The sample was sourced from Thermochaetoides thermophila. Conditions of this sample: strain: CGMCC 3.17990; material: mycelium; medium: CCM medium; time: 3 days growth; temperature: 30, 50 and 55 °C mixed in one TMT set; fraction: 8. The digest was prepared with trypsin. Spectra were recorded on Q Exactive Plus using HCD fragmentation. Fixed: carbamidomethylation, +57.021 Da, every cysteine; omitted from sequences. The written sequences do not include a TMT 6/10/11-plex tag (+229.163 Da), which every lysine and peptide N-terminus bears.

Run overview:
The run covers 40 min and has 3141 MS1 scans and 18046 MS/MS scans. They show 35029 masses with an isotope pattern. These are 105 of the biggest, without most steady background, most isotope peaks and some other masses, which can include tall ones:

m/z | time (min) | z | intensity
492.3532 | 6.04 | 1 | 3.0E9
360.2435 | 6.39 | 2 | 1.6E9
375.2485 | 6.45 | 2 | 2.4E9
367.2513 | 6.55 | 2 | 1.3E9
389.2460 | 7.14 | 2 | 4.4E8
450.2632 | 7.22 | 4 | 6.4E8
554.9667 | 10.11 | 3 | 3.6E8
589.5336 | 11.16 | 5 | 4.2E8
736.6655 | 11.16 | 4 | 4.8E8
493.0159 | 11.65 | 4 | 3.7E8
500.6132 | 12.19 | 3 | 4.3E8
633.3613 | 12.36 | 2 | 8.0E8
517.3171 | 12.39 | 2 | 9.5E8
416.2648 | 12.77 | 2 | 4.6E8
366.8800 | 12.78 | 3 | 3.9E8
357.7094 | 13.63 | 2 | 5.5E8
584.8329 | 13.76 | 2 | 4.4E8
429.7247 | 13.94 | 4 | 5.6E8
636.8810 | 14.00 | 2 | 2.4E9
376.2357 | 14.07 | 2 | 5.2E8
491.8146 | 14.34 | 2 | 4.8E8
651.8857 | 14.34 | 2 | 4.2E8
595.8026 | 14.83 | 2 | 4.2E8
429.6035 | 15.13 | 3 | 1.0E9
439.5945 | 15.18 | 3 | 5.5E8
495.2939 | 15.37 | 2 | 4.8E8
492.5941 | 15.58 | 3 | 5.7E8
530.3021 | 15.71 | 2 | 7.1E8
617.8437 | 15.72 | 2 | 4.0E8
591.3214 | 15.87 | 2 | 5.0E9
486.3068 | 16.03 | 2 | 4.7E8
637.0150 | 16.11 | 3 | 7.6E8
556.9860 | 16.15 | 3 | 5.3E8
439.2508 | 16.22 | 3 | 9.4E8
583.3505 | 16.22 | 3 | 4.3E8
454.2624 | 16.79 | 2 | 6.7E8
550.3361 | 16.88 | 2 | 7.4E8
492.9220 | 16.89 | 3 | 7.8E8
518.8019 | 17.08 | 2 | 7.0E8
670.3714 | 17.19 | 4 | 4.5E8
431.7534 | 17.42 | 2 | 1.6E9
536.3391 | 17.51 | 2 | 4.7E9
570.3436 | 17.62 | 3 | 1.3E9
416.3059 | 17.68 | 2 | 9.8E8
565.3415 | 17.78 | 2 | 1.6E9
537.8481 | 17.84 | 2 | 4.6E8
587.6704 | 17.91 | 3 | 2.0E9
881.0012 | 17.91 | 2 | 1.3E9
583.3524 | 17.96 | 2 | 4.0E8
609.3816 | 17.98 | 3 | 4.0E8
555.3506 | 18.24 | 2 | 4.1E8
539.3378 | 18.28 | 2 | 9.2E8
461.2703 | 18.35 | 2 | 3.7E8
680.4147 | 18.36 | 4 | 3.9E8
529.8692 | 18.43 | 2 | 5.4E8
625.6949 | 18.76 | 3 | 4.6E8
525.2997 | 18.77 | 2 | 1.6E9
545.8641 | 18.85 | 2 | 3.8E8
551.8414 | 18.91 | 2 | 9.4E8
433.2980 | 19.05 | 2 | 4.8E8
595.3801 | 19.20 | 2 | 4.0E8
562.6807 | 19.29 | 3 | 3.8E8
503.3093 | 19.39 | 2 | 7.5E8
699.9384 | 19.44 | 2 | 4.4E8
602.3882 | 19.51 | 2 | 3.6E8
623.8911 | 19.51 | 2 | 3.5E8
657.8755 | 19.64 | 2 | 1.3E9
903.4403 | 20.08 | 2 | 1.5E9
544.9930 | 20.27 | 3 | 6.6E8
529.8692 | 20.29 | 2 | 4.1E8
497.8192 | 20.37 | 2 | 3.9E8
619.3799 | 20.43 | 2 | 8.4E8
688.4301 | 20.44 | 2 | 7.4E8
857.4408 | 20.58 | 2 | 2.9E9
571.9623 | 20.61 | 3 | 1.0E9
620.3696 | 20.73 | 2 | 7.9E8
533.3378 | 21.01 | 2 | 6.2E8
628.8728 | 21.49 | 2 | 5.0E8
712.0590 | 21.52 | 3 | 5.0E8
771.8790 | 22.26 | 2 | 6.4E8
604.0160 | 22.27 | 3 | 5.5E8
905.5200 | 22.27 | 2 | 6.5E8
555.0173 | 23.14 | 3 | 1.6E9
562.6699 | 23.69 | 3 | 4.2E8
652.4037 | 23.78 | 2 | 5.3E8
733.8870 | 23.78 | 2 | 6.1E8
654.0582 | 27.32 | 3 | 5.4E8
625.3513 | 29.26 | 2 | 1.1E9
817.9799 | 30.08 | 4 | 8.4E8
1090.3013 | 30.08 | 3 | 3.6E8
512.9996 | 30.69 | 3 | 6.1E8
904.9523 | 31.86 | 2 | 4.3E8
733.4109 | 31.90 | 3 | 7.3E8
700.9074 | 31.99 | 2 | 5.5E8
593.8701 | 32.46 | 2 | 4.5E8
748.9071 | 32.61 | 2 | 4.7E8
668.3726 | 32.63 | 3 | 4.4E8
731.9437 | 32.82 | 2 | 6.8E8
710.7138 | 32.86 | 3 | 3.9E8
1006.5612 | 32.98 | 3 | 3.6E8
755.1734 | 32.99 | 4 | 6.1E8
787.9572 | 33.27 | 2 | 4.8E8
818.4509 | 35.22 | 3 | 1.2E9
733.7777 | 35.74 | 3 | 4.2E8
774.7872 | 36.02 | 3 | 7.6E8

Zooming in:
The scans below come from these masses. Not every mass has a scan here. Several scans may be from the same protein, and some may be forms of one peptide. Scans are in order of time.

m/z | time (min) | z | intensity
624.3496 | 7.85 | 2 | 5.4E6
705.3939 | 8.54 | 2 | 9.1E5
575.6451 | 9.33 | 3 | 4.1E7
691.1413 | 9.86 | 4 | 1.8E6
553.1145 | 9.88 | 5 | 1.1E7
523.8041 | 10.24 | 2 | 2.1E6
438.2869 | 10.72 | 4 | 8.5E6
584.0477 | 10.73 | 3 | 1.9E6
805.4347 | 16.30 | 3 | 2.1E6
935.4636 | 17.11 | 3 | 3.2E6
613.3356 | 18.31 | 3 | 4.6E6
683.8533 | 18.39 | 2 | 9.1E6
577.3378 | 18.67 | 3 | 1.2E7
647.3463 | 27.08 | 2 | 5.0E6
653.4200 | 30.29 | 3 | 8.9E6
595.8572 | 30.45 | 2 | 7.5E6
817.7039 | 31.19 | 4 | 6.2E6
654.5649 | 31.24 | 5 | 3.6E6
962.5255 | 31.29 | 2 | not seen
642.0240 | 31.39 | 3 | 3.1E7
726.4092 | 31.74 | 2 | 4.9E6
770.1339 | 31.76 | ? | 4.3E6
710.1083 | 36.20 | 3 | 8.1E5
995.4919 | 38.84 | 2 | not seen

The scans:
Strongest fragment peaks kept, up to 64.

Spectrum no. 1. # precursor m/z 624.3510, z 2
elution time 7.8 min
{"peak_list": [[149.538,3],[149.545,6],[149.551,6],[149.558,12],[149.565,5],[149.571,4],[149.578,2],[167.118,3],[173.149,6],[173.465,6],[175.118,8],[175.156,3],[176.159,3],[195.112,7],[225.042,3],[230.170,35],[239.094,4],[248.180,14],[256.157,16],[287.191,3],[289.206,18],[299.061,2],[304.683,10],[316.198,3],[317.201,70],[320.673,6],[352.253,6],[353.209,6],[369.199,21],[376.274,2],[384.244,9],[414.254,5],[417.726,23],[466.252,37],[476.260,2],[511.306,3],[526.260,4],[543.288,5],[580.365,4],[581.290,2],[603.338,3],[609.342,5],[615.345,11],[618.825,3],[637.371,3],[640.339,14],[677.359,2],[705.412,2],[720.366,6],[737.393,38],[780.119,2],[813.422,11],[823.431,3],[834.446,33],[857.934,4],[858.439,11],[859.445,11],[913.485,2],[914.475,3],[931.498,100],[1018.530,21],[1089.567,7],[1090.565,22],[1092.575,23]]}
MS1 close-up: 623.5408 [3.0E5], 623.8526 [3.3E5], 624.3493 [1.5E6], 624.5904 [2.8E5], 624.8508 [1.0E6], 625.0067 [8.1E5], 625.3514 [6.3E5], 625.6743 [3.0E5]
Marked peaks:
y1 +R: 175.118
y5: 543.288
y6 +P: 640.339
y6++: 320.673
y7 +P: 737.393
y7++: 369.199
y8 +P: 834.446
y8++: 417.726
y9 +P: 931.498
y9++: 466.252
b1 +S: 317.201
b2 +P: 414.254
b3 +P: 511.306
b5 +PP: 705.412
y5-NH3: 526.260
y7-NH3: 720.366
y9-H2O: 913.485
y9-NH3: 914.475
a1: 289.206
precursor-H2O++: 615.345
PP-CO internal: 167.118
PP internal: 195.112
whole tag: 230.170
Proposed sequence: SPPPPPPSSR
Match probability: 99%
Source protein: Putative myosin I binding protein (CTHT_0037770, G0S869, Chaetomium thermophilum)

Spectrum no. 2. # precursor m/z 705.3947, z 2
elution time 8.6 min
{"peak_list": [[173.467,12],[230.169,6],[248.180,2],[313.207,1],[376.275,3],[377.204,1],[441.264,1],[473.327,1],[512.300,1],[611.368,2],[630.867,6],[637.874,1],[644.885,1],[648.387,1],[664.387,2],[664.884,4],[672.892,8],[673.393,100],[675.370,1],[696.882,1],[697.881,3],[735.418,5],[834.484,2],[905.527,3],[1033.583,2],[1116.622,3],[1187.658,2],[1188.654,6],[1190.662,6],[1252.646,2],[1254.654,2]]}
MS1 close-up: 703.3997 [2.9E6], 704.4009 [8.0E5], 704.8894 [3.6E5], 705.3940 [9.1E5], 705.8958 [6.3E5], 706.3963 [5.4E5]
Marked peaks:
y1 +K: 376.275
y4 +NAS: 648.387
y5 +S: 735.418
y6 +V: 834.484
y7 +A: 905.527
y8 +Q: 1033.583
b1 +M[Oxidation]: 377.204
b4 +QAV: 675.370
b2-CH4SO: 441.264
b3-CH4SO: 512.300
b4-CH4SO: 611.368
precursor-CH4SO++: 673.393
precursor-NH3++: 696.882
whole tag: 230.169
Proposed sequence: M[Oxidation]QAVSNASK
Match probability: 90%
Source protein: General negative regulator of transcription subunit (CTHT_0046170, G0S9K1, Chaetomium thermophilum)

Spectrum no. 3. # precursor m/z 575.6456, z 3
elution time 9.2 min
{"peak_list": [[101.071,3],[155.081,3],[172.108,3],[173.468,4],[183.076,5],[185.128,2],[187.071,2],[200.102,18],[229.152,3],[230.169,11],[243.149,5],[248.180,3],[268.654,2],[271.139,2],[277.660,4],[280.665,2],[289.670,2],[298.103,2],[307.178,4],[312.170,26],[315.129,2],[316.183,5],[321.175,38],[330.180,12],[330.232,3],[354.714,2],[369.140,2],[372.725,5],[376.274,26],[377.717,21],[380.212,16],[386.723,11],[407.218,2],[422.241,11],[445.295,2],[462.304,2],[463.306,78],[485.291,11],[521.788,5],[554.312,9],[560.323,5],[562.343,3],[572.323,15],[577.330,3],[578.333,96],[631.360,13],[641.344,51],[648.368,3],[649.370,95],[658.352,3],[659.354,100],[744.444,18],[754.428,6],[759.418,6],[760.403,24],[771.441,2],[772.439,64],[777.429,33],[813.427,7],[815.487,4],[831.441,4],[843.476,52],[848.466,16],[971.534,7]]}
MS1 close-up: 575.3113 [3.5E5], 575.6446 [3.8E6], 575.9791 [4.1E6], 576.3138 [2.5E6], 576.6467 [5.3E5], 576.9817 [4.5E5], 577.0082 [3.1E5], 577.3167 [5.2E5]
Marked peaks: none made
Proposed sequence: no confident match

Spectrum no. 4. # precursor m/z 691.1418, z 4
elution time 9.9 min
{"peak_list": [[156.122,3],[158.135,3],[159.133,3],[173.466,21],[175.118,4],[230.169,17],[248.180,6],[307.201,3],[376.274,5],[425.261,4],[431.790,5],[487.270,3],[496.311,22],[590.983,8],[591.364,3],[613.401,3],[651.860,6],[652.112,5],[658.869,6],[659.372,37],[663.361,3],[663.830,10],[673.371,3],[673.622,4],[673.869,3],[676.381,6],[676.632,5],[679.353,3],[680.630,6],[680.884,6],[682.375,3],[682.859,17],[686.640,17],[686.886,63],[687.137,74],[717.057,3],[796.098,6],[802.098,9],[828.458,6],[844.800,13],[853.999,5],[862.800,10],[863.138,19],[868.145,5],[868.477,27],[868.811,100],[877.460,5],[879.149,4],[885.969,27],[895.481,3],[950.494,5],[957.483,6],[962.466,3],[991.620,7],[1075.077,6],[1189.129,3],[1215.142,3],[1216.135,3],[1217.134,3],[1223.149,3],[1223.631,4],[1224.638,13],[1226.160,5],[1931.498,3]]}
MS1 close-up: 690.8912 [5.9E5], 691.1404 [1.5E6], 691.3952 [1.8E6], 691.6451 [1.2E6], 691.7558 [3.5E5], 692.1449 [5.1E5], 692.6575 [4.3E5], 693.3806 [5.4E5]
Marked peaks:
y1 +K: 376.274
y3++ +KE: 431.790
y4 +E: 991.620
y4++: 496.311
y8++: 853.999
y12++: 1075.077
y12+++: 717.057
b3 +LNR: 613.401
b3++: 307.201
b10++: 828.458
b11++ +D: 885.969
b11+++: 590.983
b12++ +E: 950.494
b14+++ +KE: 796.098
b11-NH3++: 877.460
precursor-H2O++++: 686.640
precursor-NH3++++: 686.886
whole tag: 230.169
precursor-NH3++++ isotope: 687.137
Proposed sequence: LNRPSEENKEDEKEK
Match probability: 90%
Source protein: DMAP1-binding domain-containing protein (CTHT_0022200, G0S415, Chaetomium thermophilum)

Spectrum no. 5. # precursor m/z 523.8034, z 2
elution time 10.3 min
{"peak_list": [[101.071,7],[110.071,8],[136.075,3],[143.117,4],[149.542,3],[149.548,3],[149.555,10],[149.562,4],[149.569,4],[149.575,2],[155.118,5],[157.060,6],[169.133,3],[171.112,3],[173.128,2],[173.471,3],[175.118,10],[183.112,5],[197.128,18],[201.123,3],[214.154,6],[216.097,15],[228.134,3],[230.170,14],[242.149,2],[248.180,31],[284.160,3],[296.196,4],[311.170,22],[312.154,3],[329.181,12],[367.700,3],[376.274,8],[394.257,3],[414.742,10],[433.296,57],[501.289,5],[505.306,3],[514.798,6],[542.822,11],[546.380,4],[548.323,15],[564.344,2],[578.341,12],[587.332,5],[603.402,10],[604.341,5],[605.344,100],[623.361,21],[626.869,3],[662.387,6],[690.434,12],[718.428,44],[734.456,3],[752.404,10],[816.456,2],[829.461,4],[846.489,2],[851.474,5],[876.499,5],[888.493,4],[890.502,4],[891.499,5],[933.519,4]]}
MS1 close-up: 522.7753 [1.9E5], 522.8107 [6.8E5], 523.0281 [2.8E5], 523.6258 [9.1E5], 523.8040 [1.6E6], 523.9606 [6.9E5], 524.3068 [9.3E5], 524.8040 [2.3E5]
Marked peaks: none made
Proposed sequence: none found

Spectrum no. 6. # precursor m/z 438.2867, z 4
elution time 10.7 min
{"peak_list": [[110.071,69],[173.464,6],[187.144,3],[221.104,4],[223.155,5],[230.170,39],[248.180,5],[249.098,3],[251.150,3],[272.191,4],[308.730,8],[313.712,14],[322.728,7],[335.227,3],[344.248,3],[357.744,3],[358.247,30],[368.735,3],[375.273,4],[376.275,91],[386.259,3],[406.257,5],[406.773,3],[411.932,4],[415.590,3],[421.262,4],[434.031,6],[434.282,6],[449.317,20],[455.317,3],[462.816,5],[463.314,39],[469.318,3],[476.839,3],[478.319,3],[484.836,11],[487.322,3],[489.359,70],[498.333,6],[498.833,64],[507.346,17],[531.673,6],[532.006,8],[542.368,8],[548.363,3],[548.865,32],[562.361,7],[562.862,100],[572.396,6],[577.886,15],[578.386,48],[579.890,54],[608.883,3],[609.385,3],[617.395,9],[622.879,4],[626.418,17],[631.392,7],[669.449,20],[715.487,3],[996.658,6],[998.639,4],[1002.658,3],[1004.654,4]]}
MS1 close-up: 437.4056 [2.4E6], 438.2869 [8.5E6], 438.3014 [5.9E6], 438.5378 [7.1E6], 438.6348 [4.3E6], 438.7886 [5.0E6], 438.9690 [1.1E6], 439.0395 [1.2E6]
Marked peaks:
y1 +K: 376.275
y2 +I: 489.359
y3 +H: 626.418
y3++: 313.712
b2 +QK: 715.487
b2++: 358.247
b3++ +P: 406.773
b4++ +I: 463.314
b5 +A: 996.658
b5++: 498.833
b6++ +Q: 562.862
b7++ +H: 631.392
b7+++: 421.262
y3-NH3: 609.385
b7-NH3++: 622.879
precursor-NH3++++: 434.031
HI-CO internal: 223.155
HI internal: 251.150
KP internal: 455.317
imm(H): 110.071
whole tag: 230.170
precursor-NH3++++ isotope: 434.282
Proposed sequence: QKPIAQHIK
Match probability: 99%
Source protein: DMAP1-binding domain-containing protein (CTHT_0022200, G0S415, Chaetomium thermophilum)

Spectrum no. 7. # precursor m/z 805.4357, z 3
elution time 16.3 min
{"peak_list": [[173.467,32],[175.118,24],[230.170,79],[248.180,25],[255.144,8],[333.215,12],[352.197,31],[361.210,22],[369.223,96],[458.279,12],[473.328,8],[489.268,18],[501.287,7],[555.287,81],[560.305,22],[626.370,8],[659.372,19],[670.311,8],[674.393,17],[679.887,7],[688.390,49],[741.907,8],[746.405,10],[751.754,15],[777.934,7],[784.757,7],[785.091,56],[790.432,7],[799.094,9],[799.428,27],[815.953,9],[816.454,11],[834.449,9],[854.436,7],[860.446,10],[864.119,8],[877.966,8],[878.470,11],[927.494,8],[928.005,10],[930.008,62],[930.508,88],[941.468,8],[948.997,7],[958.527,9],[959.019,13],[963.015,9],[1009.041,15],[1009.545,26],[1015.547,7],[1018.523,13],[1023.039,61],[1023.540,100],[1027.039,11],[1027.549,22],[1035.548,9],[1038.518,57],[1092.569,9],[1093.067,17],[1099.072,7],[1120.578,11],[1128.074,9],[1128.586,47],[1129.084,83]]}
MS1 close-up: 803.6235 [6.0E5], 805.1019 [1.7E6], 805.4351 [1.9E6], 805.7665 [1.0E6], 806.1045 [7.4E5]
Marked peaks:
y1 +R: 175.118
y3 +PP: 369.223
y5 +GE: 555.287
y6 +D: 670.311
y8 +AL: 854.436
y9 +S: 941.468
y10 +P: 1038.518
y12++ +SK: 741.907
y14++ +NA: 834.449
y15++ +S: 877.966
y16++ +V: 927.494
y17++ +A: 963.015
y18++ +Q: 1027.039
b1 +M: 361.210
b2 +Q: 489.268
b3 +A: 560.305
b4 +V: 659.372
b5 +S: 746.405
b6 +N: 860.446
b8 +AS: 1018.523
b9++ +K: 688.390
b12++ +PSA: 815.953
b14++ +LD: 930.008
b16++ +GE: 1023.039
y2-NH3: 255.144
y3-NH3: 352.197
a1: 333.215
precursor-H2O+++: 799.094
precursor-NH3+++: 799.428
whole tag: 230.170
b12++ isotope: 816.454
y15++ isotope: 878.470
b14++ isotope: 930.508
b16++ isotope: 1023.540
y18++ isotope: 1027.549
Proposed sequence: MQAVSNASKPSALDGEPPR as its M+1 isotope
Match probability: 99%
Source protein: General negative regulator of transcription subunit (CTHT_0046170, G0S9K1, Chaetomium thermophilum)

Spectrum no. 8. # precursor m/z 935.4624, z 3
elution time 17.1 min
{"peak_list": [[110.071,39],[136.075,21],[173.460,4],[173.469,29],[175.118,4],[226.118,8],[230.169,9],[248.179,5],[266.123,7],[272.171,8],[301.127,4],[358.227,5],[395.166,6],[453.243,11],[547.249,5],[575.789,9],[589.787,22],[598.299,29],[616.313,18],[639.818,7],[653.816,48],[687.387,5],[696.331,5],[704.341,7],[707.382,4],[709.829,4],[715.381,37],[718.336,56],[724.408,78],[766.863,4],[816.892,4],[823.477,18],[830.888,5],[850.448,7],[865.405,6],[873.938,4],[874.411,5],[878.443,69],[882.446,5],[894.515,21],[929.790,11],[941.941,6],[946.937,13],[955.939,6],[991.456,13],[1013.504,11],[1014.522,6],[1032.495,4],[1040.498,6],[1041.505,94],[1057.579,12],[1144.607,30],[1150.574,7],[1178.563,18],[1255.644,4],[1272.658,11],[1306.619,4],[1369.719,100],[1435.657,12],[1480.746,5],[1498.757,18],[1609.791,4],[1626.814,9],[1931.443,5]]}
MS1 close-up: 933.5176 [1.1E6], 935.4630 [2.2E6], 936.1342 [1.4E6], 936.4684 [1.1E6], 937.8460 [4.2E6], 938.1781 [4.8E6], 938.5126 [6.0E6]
Marked peaks:
y1 +R: 175.118
y2 +P: 272.171
y6: 724.408
y7 +V: 823.477
y8 +A: 894.515
y9 +Y: 1057.579
y10 +S: 1144.607
y11 +Q: 1272.658
y12 +P: 1369.719
y13 +E: 1498.757
y14 +Q: 1626.814
y15++ +H: 882.446
b1 +Q: 358.227
b3 +EE: 616.313
b4 +V: 715.381
b5 +Y: 878.443
b6 +Y: 1041.505
b7 +H: 1178.563
b7++: 589.787
b8 +Q: 1306.619
b8++: 653.816
b9 +E: 1435.657
b9++: 718.336
b10++ +P: 766.863
b11++ +Q: 830.888
b12++ +S: 874.411
b13++ +Y: 955.939
b14++ +A: 991.456
y6-NH3: 707.382
y11-NH3: 1255.644
y13-H2O: 1480.746
y14-NH3: 1609.791
y15-NH3++: 873.938
b3-H2O: 598.299
b9-NH3++: 709.829
b12-H2O++: 865.405
b13-H2O++: 946.937
a4: 687.387
a5: 850.448
a6: 1013.504
a7: 1150.574
precursor-NH3+++: 929.790
PQ internal: 226.118
HQ internal: 266.123
YH internal: 301.127
HQE internal: 395.166
VPQQ internal: 453.243
PQSYA internal: 547.249
imm(H): 110.071
imm(Y): 136.075
whole tag: 230.169
Proposed sequence: QEEVYYHQEPQSYAVPQQVPR
Match probability: 99%
Source protein: Putative myosin I binding protein (CTHT_0037770, G0S869, Chaetomium thermophilum)

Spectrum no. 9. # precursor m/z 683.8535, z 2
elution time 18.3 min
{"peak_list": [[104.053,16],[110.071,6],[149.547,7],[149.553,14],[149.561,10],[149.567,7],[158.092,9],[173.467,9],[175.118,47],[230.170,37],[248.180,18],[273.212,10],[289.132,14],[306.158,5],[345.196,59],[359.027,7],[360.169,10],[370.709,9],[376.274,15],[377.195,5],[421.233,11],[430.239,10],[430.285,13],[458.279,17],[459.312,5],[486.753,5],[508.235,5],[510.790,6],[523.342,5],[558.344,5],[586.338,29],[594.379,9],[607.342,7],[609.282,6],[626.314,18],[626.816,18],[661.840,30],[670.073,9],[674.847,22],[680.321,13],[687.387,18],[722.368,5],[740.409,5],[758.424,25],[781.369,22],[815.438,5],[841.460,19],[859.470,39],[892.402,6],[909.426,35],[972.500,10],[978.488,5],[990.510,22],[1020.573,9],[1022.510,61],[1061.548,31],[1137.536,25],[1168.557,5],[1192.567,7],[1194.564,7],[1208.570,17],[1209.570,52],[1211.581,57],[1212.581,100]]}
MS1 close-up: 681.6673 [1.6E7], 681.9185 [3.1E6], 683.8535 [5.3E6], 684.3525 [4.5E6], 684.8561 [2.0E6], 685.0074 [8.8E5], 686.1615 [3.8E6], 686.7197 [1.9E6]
Marked peaks:
y1 +R: 175.118
y2 +M: 306.158
y3 +A: 377.195
y4 +M: 508.235
y5 +T: 609.282
y6 +A: 680.321
y7 +T: 781.369
y8 +Q: 909.426
y9 +I: 1022.510
b1 +D: 345.196
b2 +I: 458.279
b3 +Q: 586.338
b4 +T: 687.387
b5 +A: 758.424
b6 +T: 859.470
b7 +M: 990.510
b8 +A: 1061.548
y1-NH3: 158.092
y2-NH3: 289.132
y3-NH3: 360.169
y8-NH3: 892.402
b5-H2O: 740.409
b6-H2O: 841.460
b7-H2O: 972.500
a2: 430.285
a3: 558.344
precursor-H2O++: 674.847
imm(M): 104.053
whole tag: 230.170
Proposed sequence: DIQTATMAMR
Match probability: 99%
Source protein: U2 small nuclear ribonucleoprotein B'-like protein (CTHT_0054050, G0SBL9, Chaetomium thermophilum)

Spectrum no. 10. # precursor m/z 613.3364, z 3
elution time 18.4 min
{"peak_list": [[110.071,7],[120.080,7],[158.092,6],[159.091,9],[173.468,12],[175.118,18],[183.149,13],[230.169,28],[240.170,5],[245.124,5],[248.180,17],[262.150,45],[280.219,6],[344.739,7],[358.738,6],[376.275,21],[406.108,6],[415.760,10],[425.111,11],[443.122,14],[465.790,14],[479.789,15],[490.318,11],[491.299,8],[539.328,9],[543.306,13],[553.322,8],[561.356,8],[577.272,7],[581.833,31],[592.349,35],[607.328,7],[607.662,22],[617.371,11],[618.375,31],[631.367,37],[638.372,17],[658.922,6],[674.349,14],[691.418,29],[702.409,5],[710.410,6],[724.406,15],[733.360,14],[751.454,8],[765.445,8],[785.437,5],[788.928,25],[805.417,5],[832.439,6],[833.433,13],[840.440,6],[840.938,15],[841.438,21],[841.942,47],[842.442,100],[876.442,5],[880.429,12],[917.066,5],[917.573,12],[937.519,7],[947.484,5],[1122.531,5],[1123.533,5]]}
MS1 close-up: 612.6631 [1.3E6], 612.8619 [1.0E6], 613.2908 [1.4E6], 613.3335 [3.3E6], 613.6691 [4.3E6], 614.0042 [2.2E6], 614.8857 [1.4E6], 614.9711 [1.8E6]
Marked peaks:
y1 +R: 175.118
y2 +S: 262.150
y4 +WE: 577.272
y6 +GV: 733.360
y7 +F: 880.429
y9 +NQ: 1122.531
b2++ +KE: 358.738
b3++ +N: 415.760
b4++ +Q: 479.789
b5++ +F: 553.322
b6++ +G: 581.833
b7++ +V: 631.367
b8++ +W: 724.406
b9++ +E: 788.928
b10++ +S: 832.439
y1-NH3: 158.092
y2-NH3: 245.124
precursor-H2O+++: 607.328
precursor-NH3+++: 607.662
imm(F): 120.080
imm(W): 159.091
whole tag: 230.169
y9 isotope: 1123.533
Proposed sequence: KENQFGVWESR
Match probability: 99%
Source protein: Uncharacterized protein (CTHT_0019920, G0S371, Chaetomium thermophilum)

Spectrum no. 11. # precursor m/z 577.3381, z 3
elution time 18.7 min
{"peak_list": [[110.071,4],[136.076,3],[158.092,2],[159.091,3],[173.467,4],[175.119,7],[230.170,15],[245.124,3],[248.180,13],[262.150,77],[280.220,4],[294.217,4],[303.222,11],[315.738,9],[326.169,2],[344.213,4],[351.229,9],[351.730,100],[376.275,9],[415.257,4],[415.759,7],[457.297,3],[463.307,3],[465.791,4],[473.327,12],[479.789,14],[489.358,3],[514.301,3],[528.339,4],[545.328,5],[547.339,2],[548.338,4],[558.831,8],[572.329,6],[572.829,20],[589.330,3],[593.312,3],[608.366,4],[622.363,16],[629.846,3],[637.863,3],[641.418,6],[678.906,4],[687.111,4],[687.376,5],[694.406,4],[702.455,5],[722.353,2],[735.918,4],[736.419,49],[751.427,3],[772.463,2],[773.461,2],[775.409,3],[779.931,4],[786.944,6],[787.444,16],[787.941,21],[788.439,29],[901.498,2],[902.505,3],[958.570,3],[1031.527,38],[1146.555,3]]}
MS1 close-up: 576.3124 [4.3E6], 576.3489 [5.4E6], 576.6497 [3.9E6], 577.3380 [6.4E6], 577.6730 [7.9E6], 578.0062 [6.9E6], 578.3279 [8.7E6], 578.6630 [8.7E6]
Marked peaks:
y1 +K: 376.275
y2 +P: 473.327
y5++ +AER: 415.257
b1 +N: 344.213
b2 +I: 457.297
b3 +A: 528.339
b4 +L: 641.418
b5 +M: 772.463
b6 +E: 901.498
whole tag: 230.170
Proposed sequence: NIALMEAERPK
Match probability: 90%
Source protein: Putative ubiquitin fusion degradation protein (CTHT_0001560, G0RZ35, Chaetomium thermophilum)

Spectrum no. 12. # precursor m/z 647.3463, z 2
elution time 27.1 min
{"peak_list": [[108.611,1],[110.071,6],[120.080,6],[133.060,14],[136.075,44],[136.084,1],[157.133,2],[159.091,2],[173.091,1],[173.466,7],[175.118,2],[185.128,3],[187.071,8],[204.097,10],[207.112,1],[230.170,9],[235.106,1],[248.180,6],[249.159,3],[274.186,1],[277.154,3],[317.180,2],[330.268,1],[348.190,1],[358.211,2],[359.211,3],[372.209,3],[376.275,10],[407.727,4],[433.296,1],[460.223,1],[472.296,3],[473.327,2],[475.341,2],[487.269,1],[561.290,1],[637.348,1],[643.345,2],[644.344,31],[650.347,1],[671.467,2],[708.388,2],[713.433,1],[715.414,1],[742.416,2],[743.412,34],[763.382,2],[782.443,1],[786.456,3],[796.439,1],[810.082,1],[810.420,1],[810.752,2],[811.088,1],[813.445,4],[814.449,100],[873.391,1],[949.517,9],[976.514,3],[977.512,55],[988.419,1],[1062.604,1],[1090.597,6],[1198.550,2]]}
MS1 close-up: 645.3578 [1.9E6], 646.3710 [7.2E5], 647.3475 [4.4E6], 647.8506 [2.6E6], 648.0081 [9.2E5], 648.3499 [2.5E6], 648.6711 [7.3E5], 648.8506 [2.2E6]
Marked peaks:
y1 +N: 133.060
y2 +A: 204.097
y3 +L: 317.180
y6 +VAY: 650.347
b1 +E: 359.211
b2 +I: 472.296
b4 +GD: 644.344
b5 +V: 743.412
b6 +A: 814.449
b7 +Y: 977.512
b8 +L: 1090.597
y2-NH3: 187.071
b6-H2O: 796.439
a5: 715.414
a6: 786.456
a7: 949.517
a8: 1062.604
LA-CO internal: 157.133
LA internal: 185.128
AY-CO internal: 207.112
AY internal: 235.106
YL-CO internal: 249.159
YL internal: 277.154
AYL internal: 348.190
imm(Y): 136.075
whole tag: 230.170
Proposed sequence: EIGDVAYLAN
Match probability: 99%
Source protein: Phosphoribosylaminoimidazole carboxylase (CTHT_0054820, G0SBU5, Chaetomium thermophilum)

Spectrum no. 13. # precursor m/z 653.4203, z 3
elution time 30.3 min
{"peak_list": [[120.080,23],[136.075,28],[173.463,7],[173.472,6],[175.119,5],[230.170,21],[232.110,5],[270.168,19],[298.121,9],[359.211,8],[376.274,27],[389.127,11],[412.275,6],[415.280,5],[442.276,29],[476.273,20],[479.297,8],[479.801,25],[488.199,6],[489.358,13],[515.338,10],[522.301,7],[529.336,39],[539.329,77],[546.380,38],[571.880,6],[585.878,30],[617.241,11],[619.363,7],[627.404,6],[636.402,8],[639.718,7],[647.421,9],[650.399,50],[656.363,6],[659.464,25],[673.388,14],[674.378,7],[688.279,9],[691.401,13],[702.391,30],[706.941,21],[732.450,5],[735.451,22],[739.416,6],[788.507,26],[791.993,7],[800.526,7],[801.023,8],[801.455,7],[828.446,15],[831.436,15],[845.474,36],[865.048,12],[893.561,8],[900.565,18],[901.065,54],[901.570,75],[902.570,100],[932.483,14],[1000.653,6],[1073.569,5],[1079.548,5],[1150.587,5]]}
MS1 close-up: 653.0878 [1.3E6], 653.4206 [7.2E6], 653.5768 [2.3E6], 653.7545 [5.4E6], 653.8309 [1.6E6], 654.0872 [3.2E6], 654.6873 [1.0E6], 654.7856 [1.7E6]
Marked peaks:
y1 +K: 376.274
y2 +L: 489.358
y3 +G: 546.380
y4 +L: 659.464
y5 +E: 788.507
y7 +VI: 1000.653
y10++ +IKE: 800.526
b1 +E: 359.211
b3++ +IK: 415.280
b4++ +E: 479.801
b5++ +V: 529.336
b6++ +I: 585.878
b7++ +E: 650.399
b8++ +L: 706.941
b9++ +G: 735.451
b10++ +L: 791.993
precursor-H2O+++: 647.421
whole tag: 230.170
y10++ isotope: 801.023
Proposed sequence: EIKEVIELGLK
Match probability: 99%
Source protein: 26S proteasome regulatory subunit 8 homolog (CTHT_0007690, G0RYS1, Chaetomium thermophilum)

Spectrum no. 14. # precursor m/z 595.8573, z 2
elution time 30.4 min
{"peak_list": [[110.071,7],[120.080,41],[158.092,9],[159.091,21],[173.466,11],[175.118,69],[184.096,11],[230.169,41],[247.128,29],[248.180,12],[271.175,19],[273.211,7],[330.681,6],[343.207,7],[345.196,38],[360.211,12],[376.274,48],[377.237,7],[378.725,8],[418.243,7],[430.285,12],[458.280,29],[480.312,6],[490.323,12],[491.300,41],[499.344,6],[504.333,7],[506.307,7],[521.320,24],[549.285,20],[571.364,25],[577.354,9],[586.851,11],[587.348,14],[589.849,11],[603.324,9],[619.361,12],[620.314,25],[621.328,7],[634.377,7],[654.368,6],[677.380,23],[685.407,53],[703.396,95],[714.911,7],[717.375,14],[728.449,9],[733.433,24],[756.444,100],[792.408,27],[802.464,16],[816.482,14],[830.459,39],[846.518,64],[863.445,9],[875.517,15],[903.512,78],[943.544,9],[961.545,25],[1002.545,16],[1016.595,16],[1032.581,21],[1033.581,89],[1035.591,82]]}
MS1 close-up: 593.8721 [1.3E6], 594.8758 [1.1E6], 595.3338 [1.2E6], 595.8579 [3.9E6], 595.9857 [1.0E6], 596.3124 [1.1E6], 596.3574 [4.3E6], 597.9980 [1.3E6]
Marked peaks:
y1 +R: 175.118
y4 +AFI: 506.307
y6 +IN: 733.433
y7 +I: 846.518
b1 +D: 345.196
b2 +I: 458.280
b3 +I: 571.364
b4 +N: 685.407
b5 +A: 756.444
b6 +F: 903.512
b7 +I: 1016.595
y1-NH3: 158.092
y2-NH3: 271.175
y3-NH3: 418.243
y5-NH3: 603.324
a2: 430.285
a5: 728.449
a6: 875.517
precursor-H2O++: 586.851
precursor-NH3++: 587.348
imm(F): 120.080
whole tag: 230.169
Proposed sequence: DIINAFIR
Match probability: 99%
Source protein: Putative ubiquitin fusion degradation protein (CTHT_0001560, G0RZ35, Chaetomium thermophilum)

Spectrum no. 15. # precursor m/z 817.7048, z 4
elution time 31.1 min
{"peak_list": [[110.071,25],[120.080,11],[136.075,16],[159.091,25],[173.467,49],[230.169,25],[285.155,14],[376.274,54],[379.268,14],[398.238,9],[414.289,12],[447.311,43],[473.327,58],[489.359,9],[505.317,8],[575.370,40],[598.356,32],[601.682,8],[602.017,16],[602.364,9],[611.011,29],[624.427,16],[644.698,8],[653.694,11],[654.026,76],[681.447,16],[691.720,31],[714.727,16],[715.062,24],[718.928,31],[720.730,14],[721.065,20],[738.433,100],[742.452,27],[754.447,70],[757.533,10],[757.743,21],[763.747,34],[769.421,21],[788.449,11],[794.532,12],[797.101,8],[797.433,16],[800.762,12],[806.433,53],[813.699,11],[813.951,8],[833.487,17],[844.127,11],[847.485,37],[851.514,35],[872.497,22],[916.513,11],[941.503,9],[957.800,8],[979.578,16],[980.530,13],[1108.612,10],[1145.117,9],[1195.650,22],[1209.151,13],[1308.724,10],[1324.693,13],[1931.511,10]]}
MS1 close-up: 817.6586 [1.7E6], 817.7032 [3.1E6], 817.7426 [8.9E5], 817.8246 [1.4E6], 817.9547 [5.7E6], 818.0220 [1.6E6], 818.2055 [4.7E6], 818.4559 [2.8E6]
Marked peaks:
y1 +K: 376.274
y2 +A: 447.311
y3 +Q: 575.370
y4 +Y: 738.433
y5 +I: 851.514
y6 +Q: 979.578
y7 +E: 1108.612
y8 +S: 1195.650
y9 +L: 1308.724
b3 +GLK: 757.533
b3++: 379.268
b7++: 598.356
b9++ +LQ: 718.928
b10++ +A: 754.447
b11++ +W: 847.485
b12+++ +H: 611.011
b13++ +E: 980.530
b13+++: 654.026
b14+++ +L: 691.720
b15+++ +S: 720.730
b16++ +E: 1145.117
b16+++: 763.747
b17++ +Q: 1209.151
b17+++: 806.433
b18+++ +I: 844.127
imm(H): 110.071
imm(Y): 136.075
imm(W): 159.091
whole tag: 230.169
b15+++ isotope: 721.065
Proposed sequence: GLKPPEDLQAWHELSEQIYQAK
Match probability: 99%
Source protein: Putative ubiquitin fusion degradation protein (CTHT_0001560, G0RZ35, Chaetomium thermophilum)

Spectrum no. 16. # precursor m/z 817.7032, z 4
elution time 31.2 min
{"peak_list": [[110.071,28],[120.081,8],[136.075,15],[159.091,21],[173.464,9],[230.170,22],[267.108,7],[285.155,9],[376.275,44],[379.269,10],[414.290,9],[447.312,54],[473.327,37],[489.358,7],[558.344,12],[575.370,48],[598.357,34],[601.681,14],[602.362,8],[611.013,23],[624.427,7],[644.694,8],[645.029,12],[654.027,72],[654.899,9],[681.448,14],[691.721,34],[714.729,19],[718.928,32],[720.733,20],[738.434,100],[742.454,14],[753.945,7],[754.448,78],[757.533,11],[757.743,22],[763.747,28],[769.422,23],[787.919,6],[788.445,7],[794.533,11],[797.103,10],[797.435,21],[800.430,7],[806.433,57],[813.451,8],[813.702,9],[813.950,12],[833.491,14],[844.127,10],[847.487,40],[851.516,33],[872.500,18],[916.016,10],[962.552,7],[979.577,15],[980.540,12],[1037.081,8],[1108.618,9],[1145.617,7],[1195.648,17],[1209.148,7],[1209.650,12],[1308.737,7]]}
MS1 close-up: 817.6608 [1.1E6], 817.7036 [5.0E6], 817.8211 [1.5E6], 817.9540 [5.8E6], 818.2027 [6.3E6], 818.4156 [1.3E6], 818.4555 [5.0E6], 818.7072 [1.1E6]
The same precursor as scan 15 and at about the same time. The peaks in common include that scan's y2, y3, y4, y5, y6, y7, y8 and y9.
Marked peaks:
y1 +K: 376.275
y2 +A: 447.312
y3 +Q: 575.370
y4 +Y: 738.434
y5 +I: 851.516
y6 +Q: 979.577
y7 +E: 1108.618
y8 +S: 1195.648
y9 +L: 1308.737
y11++ +HE: 787.919
b3 +GLK: 757.533
b3++: 379.269
b7++: 598.357
b8++ +L: 654.899
b9++ +Q: 718.928
b10++ +A: 754.448
b11++ +W: 847.487
b12++ +H: 916.016
b12+++: 611.013
b13++ +E: 980.540
b13+++: 654.027
b14++ +L: 1037.081
b14+++: 691.721
b15+++ +S: 720.733
b16+++ +E: 763.747
b17++ +Q: 1209.148
b17+++: 806.433
b18+++ +I: 844.127
y3-NH3: 558.344
y6-NH3: 962.552
precursor-NH3++++: 813.451
HE internal: 267.108
imm(H): 110.071
imm(Y): 136.075
imm(W): 159.091
whole tag: 230.170
precursor-NH3++++ isotope: 813.702
precursor-NH3++++ 2nd isotope: 813.950
b17++ isotope: 1209.650
Proposed sequence: GLKPPEDLQAWHELSEQIYQAK
Match probability: 99%
Source protein: Putative ubiquitin fusion degradation protein (CTHT_0001560, G0RZ35, Chaetomium thermophilum)

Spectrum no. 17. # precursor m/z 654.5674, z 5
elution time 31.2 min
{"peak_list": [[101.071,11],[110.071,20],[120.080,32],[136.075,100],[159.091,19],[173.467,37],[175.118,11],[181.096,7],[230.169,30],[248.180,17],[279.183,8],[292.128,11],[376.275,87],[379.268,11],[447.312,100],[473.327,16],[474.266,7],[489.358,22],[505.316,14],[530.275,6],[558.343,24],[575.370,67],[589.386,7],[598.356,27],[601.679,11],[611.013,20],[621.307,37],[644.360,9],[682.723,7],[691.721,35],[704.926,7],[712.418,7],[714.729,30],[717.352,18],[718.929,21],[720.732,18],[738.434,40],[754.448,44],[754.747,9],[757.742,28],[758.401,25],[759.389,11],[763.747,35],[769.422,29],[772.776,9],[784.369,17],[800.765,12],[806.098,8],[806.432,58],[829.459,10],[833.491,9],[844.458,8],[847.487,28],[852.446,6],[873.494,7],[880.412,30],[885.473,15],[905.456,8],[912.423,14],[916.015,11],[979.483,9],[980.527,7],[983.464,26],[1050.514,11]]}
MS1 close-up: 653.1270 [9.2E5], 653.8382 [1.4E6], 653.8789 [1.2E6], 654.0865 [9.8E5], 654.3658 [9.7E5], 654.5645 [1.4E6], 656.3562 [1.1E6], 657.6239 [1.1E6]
Marked peaks:
y1 +K: 376.275
y2 +A: 447.312
y3 +Q: 575.370
y4 +Y: 738.434
b3++ +GLK: 379.268
b7++: 598.356
b9++ +LQ: 718.929
b10++ +A: 754.448
b11++ +W: 847.487
b12++ +H: 916.015
b12+++: 611.013
b13++ +E: 980.527
b14+++ +L: 691.721
b15+++ +S: 720.732
b16+++ +E: 763.747
b17+++ +Q: 806.432
y3-NH3: 558.343
YQ internal: 292.128
imm(Q): 101.071
imm(H): 110.071
imm(Y): 136.075
imm(W): 159.091
whole tag: 230.169
Proposed sequence: GLKPPEDLQAWHELSEQIYQAK as its M+1 isotope
Match probability: 98%
Source protein: Putative ubiquitin fusion degradation protein (CTHT_0001560, G0RZ35, Chaetomium thermophilum)

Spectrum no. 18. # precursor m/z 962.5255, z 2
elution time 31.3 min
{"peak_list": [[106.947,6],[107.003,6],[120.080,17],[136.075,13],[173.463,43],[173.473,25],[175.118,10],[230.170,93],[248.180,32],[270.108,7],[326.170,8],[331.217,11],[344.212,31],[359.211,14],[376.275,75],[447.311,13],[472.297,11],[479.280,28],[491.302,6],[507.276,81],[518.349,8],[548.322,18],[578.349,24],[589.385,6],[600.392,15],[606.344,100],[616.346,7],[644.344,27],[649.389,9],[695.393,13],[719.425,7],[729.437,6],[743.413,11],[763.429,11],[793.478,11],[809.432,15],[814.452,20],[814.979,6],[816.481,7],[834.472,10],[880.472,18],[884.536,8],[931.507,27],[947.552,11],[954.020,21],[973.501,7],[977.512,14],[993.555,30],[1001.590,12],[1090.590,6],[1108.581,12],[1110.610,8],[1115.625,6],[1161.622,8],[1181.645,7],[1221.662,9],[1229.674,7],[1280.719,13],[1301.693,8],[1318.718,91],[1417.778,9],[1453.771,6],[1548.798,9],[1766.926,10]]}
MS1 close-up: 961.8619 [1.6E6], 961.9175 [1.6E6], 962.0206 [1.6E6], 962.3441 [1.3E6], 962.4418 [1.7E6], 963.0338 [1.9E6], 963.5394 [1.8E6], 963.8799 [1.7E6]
Compared with scan 12, the neutral mass is about 630.36 Da heavier. Recurring here: that scan's b1, b2, b4, b5, b6, b7 and b8. Shifted by that mass: scan 12's y1 to 763.429 (y5 here), y2 to 834.472 (y6 here), y3 to 947.552 (y7 here), y6 to 1280.719 (y10 here).
Marked peaks:
y1 +K: 376.275
y2 +A: 447.311
y3 +A: 518.349
y4 +M: 649.389
y5 +N: 763.429
y6 +A: 834.472
y7 +L: 947.552
y8 +Y: 1110.610
y9 +A: 1181.645
y10 +V: 1280.719
b1 +E: 359.211
b2 +I: 472.297
b4 +GD: 644.344
b5 +V: 743.413
b6 +A: 814.452
b7 +Y: 977.512
b8 +L: 1090.590
b9 +A: 1161.622
b13: 1548.798
a1: 331.217
a4: 616.346
precursor-NH3++: 954.020
imm(Y): 136.075
whole tag: 230.170
Proposed sequence: EIGDVAYLANMAAK
Match probability: 90%
Source protein: Phosphoribosylaminoimidazole carboxylase (CTHT_0054820, G0SBU5, Chaetomium thermophilum)
Probable second peptide in the scan: NYVPLDLANFGDK/2 at m/z 962.53, with y2 491.302, b2 507.276, y3 548.322, b3 606.344, y4 695.393, y5 809.432, b5 816.481, y6 880.472, b6 931.507, y7 993.555, y8 1108.581, b8 1115.625, y9 1221.662, b9 1229.674, y10 1318.718, y11 1417.778

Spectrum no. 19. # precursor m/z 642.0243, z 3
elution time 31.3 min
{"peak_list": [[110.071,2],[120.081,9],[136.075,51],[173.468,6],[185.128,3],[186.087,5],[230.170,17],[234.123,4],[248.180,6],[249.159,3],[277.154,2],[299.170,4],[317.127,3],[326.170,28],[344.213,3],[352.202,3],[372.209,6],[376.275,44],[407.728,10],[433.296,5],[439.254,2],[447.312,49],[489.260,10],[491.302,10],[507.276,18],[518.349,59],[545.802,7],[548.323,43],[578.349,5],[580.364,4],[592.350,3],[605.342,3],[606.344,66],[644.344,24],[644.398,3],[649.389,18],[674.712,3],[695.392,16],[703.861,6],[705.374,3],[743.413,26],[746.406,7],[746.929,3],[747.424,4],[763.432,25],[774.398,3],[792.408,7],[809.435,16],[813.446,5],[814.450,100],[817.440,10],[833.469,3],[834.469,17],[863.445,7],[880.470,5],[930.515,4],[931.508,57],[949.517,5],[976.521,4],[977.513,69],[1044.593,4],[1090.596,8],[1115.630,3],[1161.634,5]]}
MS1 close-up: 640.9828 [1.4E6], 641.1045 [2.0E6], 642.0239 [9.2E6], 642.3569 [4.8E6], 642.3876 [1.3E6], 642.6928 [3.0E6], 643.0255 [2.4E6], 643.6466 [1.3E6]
The same neutral mass as scan 18, in a different charge state and at about the same time. The peaks in common include scan 18's b8, b9, y1, y2, y3, y4, y5 and y6.
Marked peaks:
y1 +K: 376.275
y2 +A: 447.312
y3 +A: 518.349
y4 +M: 649.389
y5 +N: 763.432
y6 +A: 834.469
b4: 644.344
b5 +V: 743.413
b6 +A: 814.450
b7 +Y: 977.513
b8 +L: 1090.596
b9 +A: 1161.634
y5-NH3: 746.406
y6-NH3: 817.440
a7: 949.517
LA internal: 185.128
AN internal: 186.087
YL-CO internal: 249.159
YL internal: 277.154
LAN internal: 299.170
ANM internal: 317.127
imm(Y): 136.075
whole tag: 230.170
Proposed sequence: EIGDVAYLANMAAK
Match probability: 99%
Source protein: Phosphoribosylaminoimidazole carboxylase (CTHT_0054820, G0SBU5, Chaetomium thermophilum)

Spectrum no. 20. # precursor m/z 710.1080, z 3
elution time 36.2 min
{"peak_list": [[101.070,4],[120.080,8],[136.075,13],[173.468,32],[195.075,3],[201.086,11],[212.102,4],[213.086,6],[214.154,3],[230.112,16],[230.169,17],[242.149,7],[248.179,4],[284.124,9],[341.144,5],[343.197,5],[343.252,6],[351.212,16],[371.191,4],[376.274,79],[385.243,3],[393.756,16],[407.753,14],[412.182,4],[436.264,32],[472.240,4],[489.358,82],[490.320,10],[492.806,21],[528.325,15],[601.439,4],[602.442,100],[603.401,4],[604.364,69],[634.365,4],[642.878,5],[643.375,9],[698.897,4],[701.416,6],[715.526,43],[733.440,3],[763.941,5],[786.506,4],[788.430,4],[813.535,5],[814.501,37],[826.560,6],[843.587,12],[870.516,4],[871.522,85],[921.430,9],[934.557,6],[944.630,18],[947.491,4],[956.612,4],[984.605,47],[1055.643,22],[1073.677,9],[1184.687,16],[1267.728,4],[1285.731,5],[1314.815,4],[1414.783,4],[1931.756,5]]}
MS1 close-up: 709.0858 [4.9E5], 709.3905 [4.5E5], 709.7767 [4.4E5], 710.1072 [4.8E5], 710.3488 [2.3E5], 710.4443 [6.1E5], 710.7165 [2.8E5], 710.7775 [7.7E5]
Marked peaks:
y1 +K: 376.274
y2 +L: 489.358
y3 +L: 602.442
y4 +I: 715.526
y5 +Q: 843.587
y6 +T: 944.630
y7 +E: 1073.677
y10 +GLA: 1314.815
b1 +I: 343.252
b2 +F: 490.320
b3 +N: 604.364
b4 +P: 701.416
b5 +I: 814.501
b6 +G: 871.522
b7 +L: 984.605
b8 +A: 1055.643
b9 +E: 1184.687
b10 +T: 1285.731
y5-NH3: 826.560
b10-H2O: 1267.728
a5: 786.506
a7: 956.612
AE internal: 201.086
NP internal: 212.102
QI-CO internal: 214.154
TQ internal: 230.112
QI internal: 242.149
TQI internal: 343.197
GLAE internal: 371.191
ETQI internal: 472.240
imm(Q): 101.070
imm(F): 120.080
whole tag: 230.169
Proposed sequence: IFNPIGLAETQILLK
Match probability: 99%
Source protein: Manganese lipoxygenase (CTHT_0068660, G0SH46, Chaetomium thermophilum)

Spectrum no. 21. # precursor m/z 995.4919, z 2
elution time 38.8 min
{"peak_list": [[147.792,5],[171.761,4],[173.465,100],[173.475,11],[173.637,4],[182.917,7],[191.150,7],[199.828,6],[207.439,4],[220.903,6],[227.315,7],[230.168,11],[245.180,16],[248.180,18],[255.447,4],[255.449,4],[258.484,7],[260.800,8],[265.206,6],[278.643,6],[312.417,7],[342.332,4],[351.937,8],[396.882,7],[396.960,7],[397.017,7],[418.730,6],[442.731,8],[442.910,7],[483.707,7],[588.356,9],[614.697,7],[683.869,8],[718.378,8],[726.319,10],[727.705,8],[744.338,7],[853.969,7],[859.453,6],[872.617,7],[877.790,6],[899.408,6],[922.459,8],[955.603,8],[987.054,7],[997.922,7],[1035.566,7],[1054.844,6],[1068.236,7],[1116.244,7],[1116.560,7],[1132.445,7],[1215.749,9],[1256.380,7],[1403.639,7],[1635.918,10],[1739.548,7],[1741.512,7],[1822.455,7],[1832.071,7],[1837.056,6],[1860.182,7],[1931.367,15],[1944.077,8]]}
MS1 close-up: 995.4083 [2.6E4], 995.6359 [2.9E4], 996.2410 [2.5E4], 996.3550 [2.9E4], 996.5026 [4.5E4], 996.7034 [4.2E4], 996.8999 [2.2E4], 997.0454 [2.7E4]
Marked peaks: none made
Proposed sequence: none found

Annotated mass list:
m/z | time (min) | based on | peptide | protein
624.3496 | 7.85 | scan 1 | SPPPPPPSSR | Putative myosin I binding protein (G0S869)
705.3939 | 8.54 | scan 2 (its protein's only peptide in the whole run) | M[Oxidation]QAVSNASK | General negative regulator of transcription subunit (G0S9K1) (rests on one peptide)
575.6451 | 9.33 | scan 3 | not assigned | -
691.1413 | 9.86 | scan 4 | LNRPSEENKEDEKEK | DMAP1-binding domain-containing protein (G0S415)
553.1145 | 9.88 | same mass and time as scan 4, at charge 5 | LNRPSEENKEDEKEK | DMAP1-binding domain-containing protein (G0S415)
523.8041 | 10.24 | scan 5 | not assigned | -
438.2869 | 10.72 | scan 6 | QKPIAQHIK | DMAP1-binding domain-containing protein (G0S415)
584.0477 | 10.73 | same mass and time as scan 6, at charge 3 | QKPIAQHIK | DMAP1-binding domain-containing protein (G0S415)
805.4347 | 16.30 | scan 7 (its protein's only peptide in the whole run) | MQAVSNASKPSALDGEPPR as its M+1 isotope | General negative regulator of transcription subunit (G0S9K1) (rests on one peptide)
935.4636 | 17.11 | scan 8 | QEEVYYHQEPQSYAVPQQVPR | Putative myosin I binding protein (G0S869)
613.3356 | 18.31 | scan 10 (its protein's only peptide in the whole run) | KENQFGVWESR | Uncharacterized protein (G0S371) (rests on one peptide)
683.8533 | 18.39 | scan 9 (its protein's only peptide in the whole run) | DIQTATMAMR | U2 small nuclear ribonucleoprotein B'-like protein (G0SBL9) (rests on one peptide)
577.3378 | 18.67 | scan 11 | NIALMEAERPK | Putative ubiquitin fusion degradation protein (G0RZ35)
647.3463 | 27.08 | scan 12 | EIGDVAYLAN | Phosphoribosylaminoimidazole carboxylase (G0SBU5)
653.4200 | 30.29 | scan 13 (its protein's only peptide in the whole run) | EIKEVIELGLK | 26S proteasome regulatory subunit 8 homolog (G0RYS1) (rests on one peptide)
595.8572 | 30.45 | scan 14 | DIINAFIR | Putative ubiquitin fusion degradation protein (G0RZ35)
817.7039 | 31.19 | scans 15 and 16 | GLKPPEDLQAWHELSEQIYQAK | Putative ubiquitin fusion degradation protein (G0RZ35)
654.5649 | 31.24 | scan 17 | GLKPPEDLQAWHELSEQIYQAK as its M+1 isotope | Putative ubiquitin fusion degradation protein (G0RZ35)
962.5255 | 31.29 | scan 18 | EIGDVAYLANMAAK | Phosphoribosylaminoimidazole carboxylase (G0SBU5)
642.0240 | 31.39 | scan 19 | EIGDVAYLANMAAK | Phosphoribosylaminoimidazole carboxylase (G0SBU5)
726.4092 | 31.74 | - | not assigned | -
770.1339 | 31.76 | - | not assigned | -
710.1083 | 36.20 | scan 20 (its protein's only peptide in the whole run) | IFNPIGLAETQILLK | Manganese lipoxygenase (G0SH46) (rests on one peptide)
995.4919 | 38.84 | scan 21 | not assigned | -

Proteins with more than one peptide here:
- Scans 1 and 8: 2 peptides of Putative myosin I binding protein (CTHT_0037770, G0S869, Chaetomium thermophilum). These scans cover residues 889-919 of its 1215 residues.
- Scans 2 and 7: 2 peptides of General negative regulator of transcription subunit (CTHT_0046170, G0S9K1, Chaetomium thermophilum). These scans cover residues 490-508 of its 694 residues.
- Scans 4 and 6: 2 peptides of DMAP1-binding domain-containing protein (CTHT_0022200, G0S415, Chaetomium thermophilum). These scans cover residues 655-669 and 1164-1172 of its 1799 residues.
- Scans 11, 14, 15, 16 and 17: 3 peptides of Putative ubiquitin fusion degradation protein (CTHT_0001560, G0RZ35, Chaetomium thermophilum). These scans cover residues 411-418, 558-568 and 967-988 of its 1104 residues.
- Scans 12, 18 and 19: 2 peptides of Phosphoribosylaminoimidazole carboxylase (CTHT_0054820, G0SBU5, Chaetomium thermophilum). These scans cover residues 600-613 of its 614 residues.